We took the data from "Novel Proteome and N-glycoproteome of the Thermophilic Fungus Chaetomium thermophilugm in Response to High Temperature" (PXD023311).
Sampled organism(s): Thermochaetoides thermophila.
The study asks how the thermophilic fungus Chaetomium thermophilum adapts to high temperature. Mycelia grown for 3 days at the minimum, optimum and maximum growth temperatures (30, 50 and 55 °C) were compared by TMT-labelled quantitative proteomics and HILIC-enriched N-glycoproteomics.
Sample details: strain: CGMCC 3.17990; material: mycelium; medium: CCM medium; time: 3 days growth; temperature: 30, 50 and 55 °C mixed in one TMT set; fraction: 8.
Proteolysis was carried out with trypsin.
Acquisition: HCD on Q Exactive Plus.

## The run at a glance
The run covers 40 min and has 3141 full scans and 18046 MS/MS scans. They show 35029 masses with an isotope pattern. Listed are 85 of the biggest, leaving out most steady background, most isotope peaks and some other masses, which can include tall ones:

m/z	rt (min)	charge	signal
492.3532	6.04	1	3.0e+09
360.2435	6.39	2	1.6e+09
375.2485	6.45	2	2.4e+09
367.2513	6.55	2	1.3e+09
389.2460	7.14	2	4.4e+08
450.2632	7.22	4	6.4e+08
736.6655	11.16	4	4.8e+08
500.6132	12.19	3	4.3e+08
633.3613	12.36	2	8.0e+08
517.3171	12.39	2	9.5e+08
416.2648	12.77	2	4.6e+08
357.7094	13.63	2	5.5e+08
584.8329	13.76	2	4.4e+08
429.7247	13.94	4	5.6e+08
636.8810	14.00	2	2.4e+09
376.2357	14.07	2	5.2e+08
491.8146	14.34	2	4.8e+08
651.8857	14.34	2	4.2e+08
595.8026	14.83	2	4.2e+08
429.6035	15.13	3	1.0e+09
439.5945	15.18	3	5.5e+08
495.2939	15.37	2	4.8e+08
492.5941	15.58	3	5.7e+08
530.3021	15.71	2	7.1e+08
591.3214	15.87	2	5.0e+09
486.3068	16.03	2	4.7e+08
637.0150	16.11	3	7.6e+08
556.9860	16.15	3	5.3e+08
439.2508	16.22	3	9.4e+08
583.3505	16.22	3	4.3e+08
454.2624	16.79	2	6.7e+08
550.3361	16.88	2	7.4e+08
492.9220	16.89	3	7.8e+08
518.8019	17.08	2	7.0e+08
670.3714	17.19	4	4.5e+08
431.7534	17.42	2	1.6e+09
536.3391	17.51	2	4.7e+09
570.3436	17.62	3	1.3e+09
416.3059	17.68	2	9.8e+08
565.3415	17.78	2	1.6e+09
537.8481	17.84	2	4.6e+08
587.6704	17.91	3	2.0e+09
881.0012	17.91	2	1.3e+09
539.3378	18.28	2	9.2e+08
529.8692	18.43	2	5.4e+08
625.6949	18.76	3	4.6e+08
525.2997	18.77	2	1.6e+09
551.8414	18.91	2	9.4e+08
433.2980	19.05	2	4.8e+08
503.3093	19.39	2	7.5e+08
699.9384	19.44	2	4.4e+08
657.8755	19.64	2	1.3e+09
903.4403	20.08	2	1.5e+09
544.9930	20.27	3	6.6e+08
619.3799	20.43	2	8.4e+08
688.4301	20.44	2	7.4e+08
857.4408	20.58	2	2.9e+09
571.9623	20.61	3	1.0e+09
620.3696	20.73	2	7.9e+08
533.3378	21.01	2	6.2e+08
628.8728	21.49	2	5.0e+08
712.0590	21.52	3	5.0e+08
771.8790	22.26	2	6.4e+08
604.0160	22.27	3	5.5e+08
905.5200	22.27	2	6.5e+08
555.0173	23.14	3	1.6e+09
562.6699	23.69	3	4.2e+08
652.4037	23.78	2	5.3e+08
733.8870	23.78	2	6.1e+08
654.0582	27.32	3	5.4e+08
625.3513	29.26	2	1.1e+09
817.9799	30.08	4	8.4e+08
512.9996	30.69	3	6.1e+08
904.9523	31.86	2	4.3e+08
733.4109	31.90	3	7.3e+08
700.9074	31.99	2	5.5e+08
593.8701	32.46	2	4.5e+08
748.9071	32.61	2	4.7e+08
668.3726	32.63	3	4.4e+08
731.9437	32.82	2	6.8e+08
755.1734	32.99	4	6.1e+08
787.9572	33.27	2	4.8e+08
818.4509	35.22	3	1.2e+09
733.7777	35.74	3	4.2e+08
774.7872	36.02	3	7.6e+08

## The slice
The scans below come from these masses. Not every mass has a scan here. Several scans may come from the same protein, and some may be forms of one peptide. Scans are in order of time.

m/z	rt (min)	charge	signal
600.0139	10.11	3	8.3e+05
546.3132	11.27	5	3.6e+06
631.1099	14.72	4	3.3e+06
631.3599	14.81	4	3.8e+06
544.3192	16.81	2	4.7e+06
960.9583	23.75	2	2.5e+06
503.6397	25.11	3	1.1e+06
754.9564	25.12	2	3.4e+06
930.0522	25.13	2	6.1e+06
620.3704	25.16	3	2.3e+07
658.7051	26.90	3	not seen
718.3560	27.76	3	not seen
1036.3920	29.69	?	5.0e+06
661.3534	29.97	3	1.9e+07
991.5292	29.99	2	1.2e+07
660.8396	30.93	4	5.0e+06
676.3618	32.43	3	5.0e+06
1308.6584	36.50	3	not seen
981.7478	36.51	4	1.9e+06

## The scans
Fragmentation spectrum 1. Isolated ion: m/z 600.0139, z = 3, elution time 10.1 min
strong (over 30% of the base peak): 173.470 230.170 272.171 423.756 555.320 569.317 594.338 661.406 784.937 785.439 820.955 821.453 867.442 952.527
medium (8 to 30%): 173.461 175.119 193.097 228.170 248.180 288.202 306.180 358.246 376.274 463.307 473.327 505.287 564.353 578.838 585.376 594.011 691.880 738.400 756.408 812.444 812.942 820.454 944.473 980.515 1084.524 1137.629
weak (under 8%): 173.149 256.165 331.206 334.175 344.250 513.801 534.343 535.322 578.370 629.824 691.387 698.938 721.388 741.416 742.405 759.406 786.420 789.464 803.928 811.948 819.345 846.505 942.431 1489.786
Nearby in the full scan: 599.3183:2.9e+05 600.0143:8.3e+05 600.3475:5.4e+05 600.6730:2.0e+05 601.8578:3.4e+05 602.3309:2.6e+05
Peptide: (tmt)-SK(tmt)D(cam)YQPTSK(tmt) (90%)
Protein: 2-oxoglutarate dehydrogenase, mitochondrial (CTHT_0001270, G0RZ09, Chaetomium thermophilum)
Explained peaks:
230.17	cleaved tag
331.21	y4^2
376.27	y1
423.76	b3^2
463.31	y2
505.29	b4^2
564.35	y3
569.32	b5^2
594.01	precursor-H2O^3
594.34	precursor-NH3^3
661.41	y4
741.42	y8^2
789.46	y5
846.51	b3
952.53	y6
1137.63	b5

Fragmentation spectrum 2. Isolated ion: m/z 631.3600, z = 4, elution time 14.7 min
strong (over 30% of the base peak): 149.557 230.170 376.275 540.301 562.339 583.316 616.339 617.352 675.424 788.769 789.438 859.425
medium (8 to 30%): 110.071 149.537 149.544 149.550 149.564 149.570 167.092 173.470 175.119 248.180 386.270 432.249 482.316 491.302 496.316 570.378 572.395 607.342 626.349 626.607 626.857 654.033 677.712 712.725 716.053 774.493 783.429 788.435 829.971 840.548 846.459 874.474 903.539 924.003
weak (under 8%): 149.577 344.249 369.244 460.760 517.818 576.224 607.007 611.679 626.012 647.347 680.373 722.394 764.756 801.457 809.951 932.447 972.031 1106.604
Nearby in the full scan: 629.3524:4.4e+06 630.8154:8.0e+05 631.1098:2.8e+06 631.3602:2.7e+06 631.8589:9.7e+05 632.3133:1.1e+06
Peptide: (tmt)-RPPPGEGPEK(tmt)DEVLADK(tmt) with an M+1 precursor (99%)
Protein: Glycosyl transferase CAP10 domain-containing protein (CTHT_0049090, G0SB68, Chaetomium thermophilum)
Explained peaks:
230.17	cleaved tag
376.28	y1
386.27	b1
432.25	b6^2
460.76	b7^2
491.30	y2
540.30	b11^3
562.34	y3
583.32	b12^3
616.34	b13^3
626.61	precursor-H2O^4
626.86	precursor-NH3^4
654.03	b14^3
675.42	y4
677.71	b15^3
680.37	y15^3
712.73	y16^3
716.05	b16^3
774.49	y5
801.46	y10^2
809.95	b11^2
829.97	y11^2
846.46	b6-NH3
874.47	b12^2
903.54	y6
924.00	b13^2
972.03	b14-NH3^2

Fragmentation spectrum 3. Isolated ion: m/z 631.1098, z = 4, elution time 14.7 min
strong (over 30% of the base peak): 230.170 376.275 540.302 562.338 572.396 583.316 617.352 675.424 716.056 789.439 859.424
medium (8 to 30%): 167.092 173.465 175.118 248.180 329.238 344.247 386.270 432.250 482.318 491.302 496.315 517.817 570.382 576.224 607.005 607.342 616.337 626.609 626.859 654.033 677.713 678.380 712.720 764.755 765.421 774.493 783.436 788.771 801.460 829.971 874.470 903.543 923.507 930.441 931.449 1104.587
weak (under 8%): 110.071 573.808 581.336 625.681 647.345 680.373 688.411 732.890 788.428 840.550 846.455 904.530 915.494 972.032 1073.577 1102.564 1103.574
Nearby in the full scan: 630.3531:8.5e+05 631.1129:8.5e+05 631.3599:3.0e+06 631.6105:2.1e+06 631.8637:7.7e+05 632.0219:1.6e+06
Peptide: (tmt)-RPPPGEGPEK(tmt)DEVLADK(tmt) (99%)
Protein: Glycosyl transferase CAP10 domain-containing protein (CTHT_0049090, G0SB68, Chaetomium thermophilum)
Explained peaks:
230.17	cleaved tag
376.28	y1
386.27	b1
432.25	b6^2
491.30	y2
540.30	b11^3
562.34	y3
573.81	b9^2
583.32	b12^3
616.34	b13^3
626.61	precursor-H2O^4
626.86	precursor-NH3^4
654.03	b14^3
675.42	y4
677.71	b15^3
680.37	y15^3
688.41	y8^2
712.72	y16^3
716.06	b16^3
774.49	y5
801.46	y10^2
829.97	y11^2
874.47	b12^2
915.49	b13-NH3^2
972.03	b14-NH3^2
1073.58	b16^2

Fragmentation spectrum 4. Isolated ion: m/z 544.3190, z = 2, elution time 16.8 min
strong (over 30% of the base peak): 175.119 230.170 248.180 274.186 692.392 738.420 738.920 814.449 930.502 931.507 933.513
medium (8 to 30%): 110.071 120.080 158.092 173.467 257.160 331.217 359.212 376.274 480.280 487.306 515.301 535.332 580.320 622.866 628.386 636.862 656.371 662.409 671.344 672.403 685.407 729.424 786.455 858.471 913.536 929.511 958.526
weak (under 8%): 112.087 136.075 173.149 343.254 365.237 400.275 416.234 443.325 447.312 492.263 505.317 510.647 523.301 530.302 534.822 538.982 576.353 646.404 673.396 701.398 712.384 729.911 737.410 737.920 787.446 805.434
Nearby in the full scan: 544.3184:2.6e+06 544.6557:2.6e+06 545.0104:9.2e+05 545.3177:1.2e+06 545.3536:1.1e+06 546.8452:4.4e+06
Peptide: (tmt)-EGVLGEVR (99%)
Protein: Actin interacting protein 3 C-terminal domain-containing protein (CTHT_0015710, G0S222, Chaetomium thermophilum)
Explained peaks:
112.09	imm R-NH3
158.09	y1-NH3
175.12	y1
230.17	cleaved tag
257.16	y2-NH3
274.19	y2
331.22	a1
359.21	b1
416.23	b2
487.31	a3
515.30	b3
628.39	b4
672.40	y6
685.41	b5
729.42	y7
786.46	a6
814.45	b6

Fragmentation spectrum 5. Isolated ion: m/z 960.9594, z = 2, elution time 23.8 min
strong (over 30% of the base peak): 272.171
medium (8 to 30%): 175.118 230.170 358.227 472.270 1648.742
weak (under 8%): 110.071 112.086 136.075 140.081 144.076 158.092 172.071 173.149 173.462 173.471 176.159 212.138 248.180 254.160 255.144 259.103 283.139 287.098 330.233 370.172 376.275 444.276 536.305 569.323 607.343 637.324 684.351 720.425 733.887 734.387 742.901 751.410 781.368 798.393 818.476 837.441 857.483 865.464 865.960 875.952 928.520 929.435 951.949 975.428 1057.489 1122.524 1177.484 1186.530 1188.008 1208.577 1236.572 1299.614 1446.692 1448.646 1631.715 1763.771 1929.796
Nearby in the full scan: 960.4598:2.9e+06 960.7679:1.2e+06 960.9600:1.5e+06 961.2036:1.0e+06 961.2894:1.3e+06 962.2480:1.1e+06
Peptide: (tmt)-QNPN(deam)NMQELFSDPR with an M+1 precursor (90%)
Protein: Putative heat shock protein (CTHT_0055270, G0SBY8, Chaetomium thermophilum)
Explained peaks:
112.09	imm R-NH3
158.09	y1-NH3
175.12	y1
230.17	cleaved tag
254.16	y2-H2O
255.14	y2-NH3
272.17	y2
330.23	a1
358.23	b1
370.17	y3-NH3
444.28	a2
472.27	b2
569.32	b3
684.35	b4
734.39	y6
781.37	b5-NH3
798.39	b5
929.44	b6
951.95	precursor-NH3^2
1057.49	b7
1122.52	y9
1186.53	b8
1236.57	y10
1299.61	b9
1446.69	b10
1448.65	y12
1631.72	b12-NH3
1648.74	b12

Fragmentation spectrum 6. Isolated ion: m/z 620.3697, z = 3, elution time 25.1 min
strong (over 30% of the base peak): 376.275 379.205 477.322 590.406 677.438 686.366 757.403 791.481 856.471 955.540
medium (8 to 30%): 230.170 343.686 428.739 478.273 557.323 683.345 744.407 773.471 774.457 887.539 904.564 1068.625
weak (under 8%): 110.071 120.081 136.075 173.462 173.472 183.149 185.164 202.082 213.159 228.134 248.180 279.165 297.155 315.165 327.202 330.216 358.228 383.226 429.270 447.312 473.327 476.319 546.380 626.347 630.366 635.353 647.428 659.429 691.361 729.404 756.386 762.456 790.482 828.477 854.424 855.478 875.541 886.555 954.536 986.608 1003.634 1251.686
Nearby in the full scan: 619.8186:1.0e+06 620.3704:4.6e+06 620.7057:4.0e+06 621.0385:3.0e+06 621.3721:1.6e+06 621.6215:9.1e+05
Peptide: (tmt)-QAQEAVVLNSLTK(tmt) (99%)
Protein: Large ribosomal subunit protein mL49 (CTHT_0020060, G0S384, Chaetomium thermophilum)
Explained peaks:
185.16	int VL-CO
202.08	int NS
213.16	int VL
228.13	int LN
230.17	cleaved tag
297.16	int LNS-H2O
315.17	int LNS
327.20	int VLN
330.22	y4-H2O^2
358.23	b1
376.28	y1
477.32	y2
557.32	b3
590.41	y3
659.43	y4-H2O
677.44	y4
686.37	b4
729.40	a5
757.40	b5
773.47	y5-H2O
774.46	y5-NH3
791.48	y5
828.48	a6
856.47	b6
886.56	y6-H2O
887.54	y6-NH3
904.56	y6
955.54	b7
986.61	y7-NH3
1003.63	y7
1068.63	b8
1251.69	b10-H2O

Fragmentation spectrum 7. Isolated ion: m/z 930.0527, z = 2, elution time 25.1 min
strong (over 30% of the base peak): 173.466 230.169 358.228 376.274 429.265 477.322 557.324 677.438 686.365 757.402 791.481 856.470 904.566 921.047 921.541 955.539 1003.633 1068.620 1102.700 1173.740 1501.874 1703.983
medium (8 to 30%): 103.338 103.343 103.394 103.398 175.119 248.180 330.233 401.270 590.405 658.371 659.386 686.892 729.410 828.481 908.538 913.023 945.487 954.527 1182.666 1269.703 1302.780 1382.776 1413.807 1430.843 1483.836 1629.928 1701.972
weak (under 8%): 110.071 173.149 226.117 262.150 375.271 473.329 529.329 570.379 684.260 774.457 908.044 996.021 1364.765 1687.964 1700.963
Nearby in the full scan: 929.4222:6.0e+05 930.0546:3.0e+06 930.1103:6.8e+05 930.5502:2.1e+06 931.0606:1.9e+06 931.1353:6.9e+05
Same neutral mass as scan 6, in a different charge state and at about the same time. The peaks in common include scan 6's b8, y1, y2, y3, y4, y5, y6 and y7.
Peptide: (tmt)-QAQEAVVLNSLTK(tmt) (99%)
Protein: Large ribosomal subunit protein mL49 (CTHT_0020060, G0S384, Chaetomium thermophilum)
Explained peaks:
230.17	cleaved tag
330.23	a1
358.23	b1
376.27	y1
401.27	a2
429.27	b2
477.32	y2
529.33	a3
557.32	b3
590.41	y3
658.37	a4
677.44	y4
686.37	b4
729.41	a5
757.40	b5
774.46	y5-NH3
791.48	y5
828.48	a6
856.47	b6
904.57	y6
921.05	precursor-H2O^2
921.54	precursor-NH3^2
955.54	b7
1003.63	y7
1068.62	b8
1102.70	y8
1173.74	y9
1182.67	b9
1269.70	b10
1302.78	y10
1364.77	b11-H2O
1382.78	b11
1413.81	y11-NH3
1430.84	y11
1483.84	b12
1501.87	y12

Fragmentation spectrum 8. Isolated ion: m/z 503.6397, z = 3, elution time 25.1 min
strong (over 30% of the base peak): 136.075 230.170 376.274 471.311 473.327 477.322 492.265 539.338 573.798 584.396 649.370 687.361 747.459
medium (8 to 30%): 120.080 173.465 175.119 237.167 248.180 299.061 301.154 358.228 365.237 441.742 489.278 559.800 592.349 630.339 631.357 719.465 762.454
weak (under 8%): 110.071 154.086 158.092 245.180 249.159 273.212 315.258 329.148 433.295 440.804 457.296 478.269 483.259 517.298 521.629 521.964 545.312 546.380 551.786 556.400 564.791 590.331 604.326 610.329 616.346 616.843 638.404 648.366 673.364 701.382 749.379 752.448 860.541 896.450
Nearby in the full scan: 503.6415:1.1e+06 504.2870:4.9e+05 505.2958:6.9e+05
Peptide: (tmt)-QLLYIGDTK(tmt) (99%)
Protein: NADH dehydrogenase [ubiquinone] 1 alpha subcomplex subunit (CTHT_0027690, G0S775, Chaetomium thermophilum)
Explained peaks:
136.08	imm Y
230.17	cleaved tag
358.23	b1
376.27	y1
471.31	b2
477.32	y2
556.40	a3
584.40	b3
592.35	y3
631.36	y4-H2O
649.37	y4
719.47	a4
747.46	b4
762.45	y5
860.54	b5

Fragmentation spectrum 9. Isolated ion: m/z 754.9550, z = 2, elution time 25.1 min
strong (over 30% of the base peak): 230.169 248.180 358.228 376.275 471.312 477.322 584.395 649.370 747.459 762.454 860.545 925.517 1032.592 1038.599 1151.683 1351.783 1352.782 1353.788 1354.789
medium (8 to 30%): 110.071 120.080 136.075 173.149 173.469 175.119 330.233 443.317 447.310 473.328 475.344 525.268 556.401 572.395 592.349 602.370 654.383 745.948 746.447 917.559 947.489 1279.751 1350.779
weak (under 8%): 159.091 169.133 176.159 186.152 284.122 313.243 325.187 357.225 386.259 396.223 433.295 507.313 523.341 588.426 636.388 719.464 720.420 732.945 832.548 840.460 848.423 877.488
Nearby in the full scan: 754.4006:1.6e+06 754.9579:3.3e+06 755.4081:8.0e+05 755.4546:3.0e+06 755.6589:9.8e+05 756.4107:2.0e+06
The same neutral mass as scan 8, at another charge and at about the same time. Shared peaks include scan 8's b3, b4, b5, y1, y2, y3, y4 and y5.
Peptide: (tmt)-QLLYIGDTK(tmt) (99%)
Protein: NADH dehydrogenase [ubiquinone] 1 alpha subcomplex subunit (CTHT_0027690, G0S775, Chaetomium thermophilum)
Explained peaks:
136.08	imm Y
230.17	cleaved tag
325.19	y4^2
330.23	a1
358.23	b1
376.28	y1
443.32	a2
471.31	b2
477.32	y2
556.40	a3
584.40	b3
592.35	y3
649.37	y4
719.46	a4
745.95	precursor-H2O^2
746.45	precursor-NH3^2
747.46	b4
762.45	y5
832.55	a5
860.55	b5
917.56	b6
925.52	y6
1032.59	b7
1038.60	y7
1151.68	y8

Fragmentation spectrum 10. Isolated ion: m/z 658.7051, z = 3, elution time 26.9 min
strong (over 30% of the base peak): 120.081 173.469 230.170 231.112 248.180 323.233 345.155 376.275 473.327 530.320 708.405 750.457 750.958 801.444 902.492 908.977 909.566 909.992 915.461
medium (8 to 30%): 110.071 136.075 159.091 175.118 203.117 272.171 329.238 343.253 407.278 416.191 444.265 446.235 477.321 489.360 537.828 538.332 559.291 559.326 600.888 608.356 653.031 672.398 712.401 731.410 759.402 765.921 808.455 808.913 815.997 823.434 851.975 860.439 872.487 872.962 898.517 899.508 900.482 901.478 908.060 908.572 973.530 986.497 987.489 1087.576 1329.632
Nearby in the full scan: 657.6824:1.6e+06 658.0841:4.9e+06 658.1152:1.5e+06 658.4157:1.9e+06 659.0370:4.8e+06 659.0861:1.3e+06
Peptide: (tmt)-VDDLQDAVEDLRK(tmt) (45%); alternatively something unlisted (55%)
Protein: Actin interacting protein 3 C-terminal domain-containing protein (CTHT_0015710, G0S222, Chaetomium thermophilum), if the peptide is right
Explained peaks:
230.17	cleaved tag
323.23	y3^2
329.24	b1
376.28	y1
444.27	b2
530.32	y7^2
559.29	b3
708.41	y10^2
765.92	y11^2
823.43	y12^2
915.46	b6
986.50	b7
1329.63	b10

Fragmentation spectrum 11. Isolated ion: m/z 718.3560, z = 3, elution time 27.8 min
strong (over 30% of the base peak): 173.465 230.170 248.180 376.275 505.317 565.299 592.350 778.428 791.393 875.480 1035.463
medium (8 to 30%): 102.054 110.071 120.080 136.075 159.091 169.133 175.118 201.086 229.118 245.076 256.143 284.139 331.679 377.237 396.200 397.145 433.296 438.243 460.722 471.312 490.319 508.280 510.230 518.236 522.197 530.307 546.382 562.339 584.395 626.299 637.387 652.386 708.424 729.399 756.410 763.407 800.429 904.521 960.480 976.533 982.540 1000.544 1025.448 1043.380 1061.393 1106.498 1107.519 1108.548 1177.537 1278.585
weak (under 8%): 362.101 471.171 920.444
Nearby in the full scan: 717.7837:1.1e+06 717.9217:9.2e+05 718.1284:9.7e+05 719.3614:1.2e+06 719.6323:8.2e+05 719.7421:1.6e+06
Peptide: (tmt)-FMGPEEDAATPWSEK(tmt) (99%)
Protein: Glycosyl transferase CAP10 domain-containing protein (CTHT_0049090, G0SB68, Chaetomium thermophilum)
Explained peaks:
102.05	imm E
120.08	imm F
159.09	imm W
230.17	cleaved tag
245.08	int ED
256.14	int PW-CO
284.14	int PW
376.28	y1
377.24	b1
438.24	y5^2
471.17	int PEED
505.32	y2
508.28	b2
565.30	b3
592.35	y3
778.43	y4
791.39	b5
875.48	y5
920.44	b6
976.53	y6
1035.46	b7
1106.50	b8
1177.54	b9
1278.59	b10

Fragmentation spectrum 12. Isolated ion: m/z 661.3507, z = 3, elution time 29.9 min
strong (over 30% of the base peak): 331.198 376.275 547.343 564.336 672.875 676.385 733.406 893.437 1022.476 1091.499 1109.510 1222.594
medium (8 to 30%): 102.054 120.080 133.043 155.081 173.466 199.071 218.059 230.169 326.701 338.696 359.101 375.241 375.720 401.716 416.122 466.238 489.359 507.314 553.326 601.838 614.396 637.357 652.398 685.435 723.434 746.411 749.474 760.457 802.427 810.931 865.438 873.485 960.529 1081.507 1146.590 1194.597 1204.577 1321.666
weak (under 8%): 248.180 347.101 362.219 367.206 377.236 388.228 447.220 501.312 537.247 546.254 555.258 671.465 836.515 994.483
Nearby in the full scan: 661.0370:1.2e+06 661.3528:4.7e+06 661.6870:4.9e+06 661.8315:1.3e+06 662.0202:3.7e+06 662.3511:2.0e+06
Peptide: (tmt)-FGLEGC(cam)ESLVPGMK(tmt) (99%)
Protein: 2-oxoglutarate dehydrogenase, mitochondrial (CTHT_0001270, G0RZ09, Chaetomium thermophilum)
Explained peaks:
102.05	imm E
120.08	imm F
133.04	imm C(cam)
155.08	int PG
218.06	int GC(cam)
230.17	cleaved tag
331.20	y4^2
347.10	int EGC(cam)
376.28	y1
377.24	b1
507.31	y2
547.34	b3
564.34	y3
676.39	b4
733.41	b5
760.46	y5
865.44	a6
893.44	b6
994.48	a7
1022.48	b7
1091.50	b8-H2O
1109.51	b8
1194.60	a9
1204.58	b9-H2O
1222.59	b9
1321.67	b10

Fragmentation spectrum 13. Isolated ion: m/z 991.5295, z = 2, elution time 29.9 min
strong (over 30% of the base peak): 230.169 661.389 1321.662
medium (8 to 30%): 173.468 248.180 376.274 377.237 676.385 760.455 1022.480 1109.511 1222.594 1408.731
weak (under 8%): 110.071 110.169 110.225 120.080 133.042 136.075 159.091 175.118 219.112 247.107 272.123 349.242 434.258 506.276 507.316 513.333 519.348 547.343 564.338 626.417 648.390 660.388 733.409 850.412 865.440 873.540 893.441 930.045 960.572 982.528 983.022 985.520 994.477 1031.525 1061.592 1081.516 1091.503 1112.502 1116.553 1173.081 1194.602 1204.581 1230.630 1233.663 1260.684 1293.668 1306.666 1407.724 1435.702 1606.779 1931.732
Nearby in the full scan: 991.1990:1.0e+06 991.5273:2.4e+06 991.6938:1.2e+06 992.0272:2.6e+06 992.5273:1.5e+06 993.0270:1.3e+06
The same neutral mass as scan 12, at another charge and at about the same time. Shared peaks include that scan's b7, b8, b9, b10, y1, y2, y3 and y5.
Peptide: (tmt)-FGLEGC(cam)ESLVPGMK(tmt) (99%)
Protein: 2-oxoglutarate dehydrogenase, mitochondrial (CTHT_0001270, G0RZ09, Chaetomium thermophilum)
Explained peaks:
120.08	imm F
133.04	imm C(cam)
230.17	cleaved tag
349.24	a1
376.27	y1
377.24	b1
434.26	b2
507.32	y2
519.35	a3
547.34	b3
564.34	y3
648.39	a4
661.39	y4
676.39	b4
733.41	b5
760.46	y5
865.44	a6
873.54	y6
893.44	b6
960.57	y7
982.53	precursor-H2O^2
983.02	precursor-H2O^2 13C
994.48	a7
1022.48	b7
1081.52	a8
1091.50	b8-H2O
1109.51	b8
1194.60	a9
1204.58	b9-H2O
1222.59	b9
1293.67	a10
1306.67	y10
1321.66	b10
1435.70	y11
1606.78	b13

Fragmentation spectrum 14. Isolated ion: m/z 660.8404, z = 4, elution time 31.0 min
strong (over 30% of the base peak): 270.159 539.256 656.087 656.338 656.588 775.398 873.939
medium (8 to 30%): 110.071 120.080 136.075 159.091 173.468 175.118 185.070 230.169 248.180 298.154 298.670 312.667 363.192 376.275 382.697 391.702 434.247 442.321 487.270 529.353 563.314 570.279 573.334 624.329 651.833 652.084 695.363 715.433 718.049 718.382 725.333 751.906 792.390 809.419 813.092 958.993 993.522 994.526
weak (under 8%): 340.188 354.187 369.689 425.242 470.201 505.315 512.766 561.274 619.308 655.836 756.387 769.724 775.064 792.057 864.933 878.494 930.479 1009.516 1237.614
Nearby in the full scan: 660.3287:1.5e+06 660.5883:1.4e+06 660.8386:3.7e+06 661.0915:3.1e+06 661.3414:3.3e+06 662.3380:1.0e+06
Peptide: unidentified

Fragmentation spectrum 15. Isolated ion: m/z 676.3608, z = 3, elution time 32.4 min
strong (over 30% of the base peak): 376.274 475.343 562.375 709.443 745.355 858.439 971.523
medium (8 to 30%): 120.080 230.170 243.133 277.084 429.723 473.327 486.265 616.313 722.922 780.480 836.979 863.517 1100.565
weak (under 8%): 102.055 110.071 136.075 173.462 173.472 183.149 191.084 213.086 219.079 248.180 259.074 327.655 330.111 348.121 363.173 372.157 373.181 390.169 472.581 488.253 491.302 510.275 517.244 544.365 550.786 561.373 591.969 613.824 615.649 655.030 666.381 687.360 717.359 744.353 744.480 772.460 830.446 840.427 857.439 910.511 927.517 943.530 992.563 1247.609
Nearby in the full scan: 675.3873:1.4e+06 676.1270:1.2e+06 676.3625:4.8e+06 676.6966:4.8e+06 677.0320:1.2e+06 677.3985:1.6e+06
Peptide: (tmt)-EEQELLEM(ox)AFSVK(tmt) (99%)
Protein: 2-oxoglutarate dehydrogenase, mitochondrial (CTHT_0001270, G0RZ09, Chaetomium thermophilum)
Explained peaks:
102.06	imm E
120.08	imm F
191.08	int M(ox)A-CO
219.08	int M(ox)A
230.17	cleaved tag
243.13	int EL
259.07	int EM(ox)-H2O
277.08	int EM(ox)
330.11	int EM(ox)A-H2O
348.12	int EM(ox)A
372.16	int LEM(ox)-H2O
376.27	y1
390.17	int LEM(ox)
475.34	y2
488.25	b2
544.37	y3-H2O
562.38	y3
616.31	b3
655.03	precursor-CH4SO^3
709.44	y4
717.36	a4
745.36	b4
780.48	y5
830.45	a5
840.43	b5-H2O
858.44	b5
863.52	y6-CH4SO
927.52	y6
943.53	a6
971.52	b6
992.56	y7-CH4SO
1100.57	b7
1247.61	b8

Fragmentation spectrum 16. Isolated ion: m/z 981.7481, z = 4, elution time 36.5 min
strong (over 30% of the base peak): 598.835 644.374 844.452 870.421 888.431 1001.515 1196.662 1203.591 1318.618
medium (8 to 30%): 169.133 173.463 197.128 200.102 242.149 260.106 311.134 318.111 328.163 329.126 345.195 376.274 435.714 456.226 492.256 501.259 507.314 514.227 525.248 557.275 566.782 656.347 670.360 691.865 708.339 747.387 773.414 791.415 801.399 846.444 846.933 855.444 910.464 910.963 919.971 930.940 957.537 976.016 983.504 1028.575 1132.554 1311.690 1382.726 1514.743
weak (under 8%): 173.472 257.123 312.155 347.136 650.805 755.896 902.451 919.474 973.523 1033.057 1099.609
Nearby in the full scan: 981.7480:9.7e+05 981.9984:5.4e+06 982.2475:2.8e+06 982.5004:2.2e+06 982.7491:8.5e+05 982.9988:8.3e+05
Peptide: (tmt)-DPDIMSIMADPVMQSILQQAQADPAALAEHMK(tmt) (99%)
Protein: Putative heat shock protein (CTHT_0055270, G0SBY8, Chaetomium thermophilum)
Explained peaks:
169.13	int PV-CO
197.13	int PV
200.10	int QA
242.15	int LQ
257.12	int QQ
260.11	int MQ
312.16	int DPV
318.11	int MAD
328.16	int QQA
329.13	int MQS-H2O
345.20	b1
347.14	int MQS
376.27	y1
456.23	int PVMQ
507.31	y2
557.28	b3
598.84	y9^2
644.37	y3
656.35	y10^2
670.36	b4
691.87	y11^2
747.39	y12-NH3^2
755.90	y12^2
773.41	y4
791.42	y13^2
801.40	b5
844.45	y5
846.44	y14-H2O^2
846.93	y14-NH3^2
855.44	y14^2
870.42	b6-H2O
888.43	b6
910.46	y15-H2O^2
910.96	y15-NH3^2
919.47	y15^2
919.97	y15^2 13C
957.54	y6
973.52	a7
976.02	y16^2
983.50	b7-H2O
1001.52	b7
1028.58	y7
1099.61	y8
1132.55	b8
1196.66	y9
1203.59	b9
1311.69	y10
1318.62	b10
1382.73	y11
1514.74	b12

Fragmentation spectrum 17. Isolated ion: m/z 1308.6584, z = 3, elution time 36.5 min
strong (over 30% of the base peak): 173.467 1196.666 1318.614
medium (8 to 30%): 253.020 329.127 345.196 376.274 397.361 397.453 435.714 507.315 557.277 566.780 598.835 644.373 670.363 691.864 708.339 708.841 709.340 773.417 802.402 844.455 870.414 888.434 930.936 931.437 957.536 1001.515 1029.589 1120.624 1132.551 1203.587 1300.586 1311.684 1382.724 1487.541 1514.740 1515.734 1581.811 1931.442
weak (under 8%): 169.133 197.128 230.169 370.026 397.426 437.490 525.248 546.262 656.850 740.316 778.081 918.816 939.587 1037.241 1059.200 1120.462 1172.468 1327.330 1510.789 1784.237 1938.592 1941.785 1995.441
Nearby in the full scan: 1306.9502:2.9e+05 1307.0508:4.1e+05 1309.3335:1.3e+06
Same neutral mass as scan 16, in a different charge state and at about the same time. Shared peaks include scan 16's y4, y5, y6, y9, y9^2, y10, y11 and y11^2.
Peptide: (tmt)-DPDIMSIMADPVMQSILQQAQADPAALAEHMK(tmt) (99%)
Protein: Putative heat shock protein (CTHT_0055270, G0SBY8, Chaetomium thermophilum)
Explained peaks:
169.13	int PV-CO
197.13	int PV
230.17	cleaved tag
345.20	b1
376.27	y1
507.32	y2
557.28	b3
598.84	y9^2
644.37	y3
670.36	b4
691.86	y11^2
773.42	y4
844.46	y5
870.41	b6-H2O
888.43	b6
957.54	y6
1001.52	b7
1132.55	b8
1196.67	y9
1203.59	b9
1300.59	b10-H2O
1311.68	y10
1318.61	b10
1382.72	y11
1510.79	y12
1514.74	b12
1515.73	b12 13C
1581.81	y13

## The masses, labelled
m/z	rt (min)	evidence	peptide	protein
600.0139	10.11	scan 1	(tmt)-SK(tmt)D(cam)YQPTSK(tmt)	2-oxoglutarate dehydrogenase, mitochondrial (G0RZ09)
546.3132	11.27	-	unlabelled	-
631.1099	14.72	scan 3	(tmt)-RPPPGEGPEK(tmt)DEVLADK(tmt)	Glycosyl transferase CAP10 domain-containing protein (G0SB68)
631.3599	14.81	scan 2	(tmt)-RPPPGEGPEK(tmt)DEVLADK(tmt) with an M+1 precursor	Glycosyl transferase CAP10 domain-containing protein (G0SB68)
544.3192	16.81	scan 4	(tmt)-EGVLGEVR	Actin interacting protein 3 C-terminal domain-containing protein (G0S222)
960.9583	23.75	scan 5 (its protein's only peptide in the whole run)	(tmt)-QNPN(deam)NMQELFSDPR with an M+1 precursor	Putative heat shock protein (G0SBY8) (rests on one peptide)
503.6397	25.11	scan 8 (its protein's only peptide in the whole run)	(tmt)-QLLYIGDTK(tmt)	NADH dehydrogenase [ubiquinone] 1 alpha subcomplex subunit (G0S775) (rests on one peptide)
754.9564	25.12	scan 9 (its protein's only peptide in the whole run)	(tmt)-QLLYIGDTK(tmt)	NADH dehydrogenase [ubiquinone] 1 alpha subcomplex subunit (G0S775) (rests on one peptide)
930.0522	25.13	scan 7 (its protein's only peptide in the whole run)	(tmt)-QAQEAVVLNSLTK(tmt)	Large ribosomal subunit protein mL49 (G0S384) (rests on one peptide)
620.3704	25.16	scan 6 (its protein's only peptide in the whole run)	(tmt)-QAQEAVVLNSLTK(tmt)	Large ribosomal subunit protein mL49 (G0S384) (rests on one peptide)
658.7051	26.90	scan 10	(tmt)-VDDLQDAVEDLRK(tmt) (only a guess)	Actin interacting protein 3 C-terminal domain-containing protein (G0S222), if the peptide is right
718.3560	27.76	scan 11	(tmt)-FMGPEEDAATPWSEK(tmt)	Glycosyl transferase CAP10 domain-containing protein (G0SB68)
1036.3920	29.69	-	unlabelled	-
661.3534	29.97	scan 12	(tmt)-FGLEGC(cam)ESLVPGMK(tmt)	2-oxoglutarate dehydrogenase, mitochondrial (G0RZ09)
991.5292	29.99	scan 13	(tmt)-FGLEGC(cam)ESLVPGMK(tmt)	2-oxoglutarate dehydrogenase, mitochondrial (G0RZ09)
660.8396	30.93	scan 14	unlabelled	-
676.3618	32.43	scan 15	(tmt)-EEQELLEM(ox)AFSVK(tmt)	2-oxoglutarate dehydrogenase, mitochondrial (G0RZ09)
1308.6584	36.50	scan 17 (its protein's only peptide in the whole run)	(tmt)-DPDIMSIMADPVMQSILQQAQADPAALAEHMK(tmt)	Putative heat shock protein (G0SBY8) (rests on one peptide)
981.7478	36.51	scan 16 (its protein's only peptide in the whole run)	(tmt)-DPDIMSIMADPVMQSILQQAQADPAALAEHMK(tmt)	Putative heat shock protein (G0SBY8) (rests on one peptide)

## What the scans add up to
- Scans 1, 12, 13 and 15: 3 peptides of 2-oxoglutarate dehydrogenase, mitochondrial (CTHT_0001270, G0RZ09, Chaetomium thermophilum). These scans cover residues 292-305, 587-595 and 1023-1035 of its 1042 residues.
- Scans 2, 3 and 11: 2 peptides of Glycosyl transferase CAP10 domain-containing protein (CTHT_0049090, G0SB68, Chaetomium thermophilum). These scans cover residues 217-233 and 347-361 of its 627 residues.
- Scans 5, 16 and 17: 2 peptides of Putative heat shock protein (CTHT_0055270, G0SBY8, Chaetomium thermophilum). These scans cover residues 172-185 and 531-562 of its 583 residues.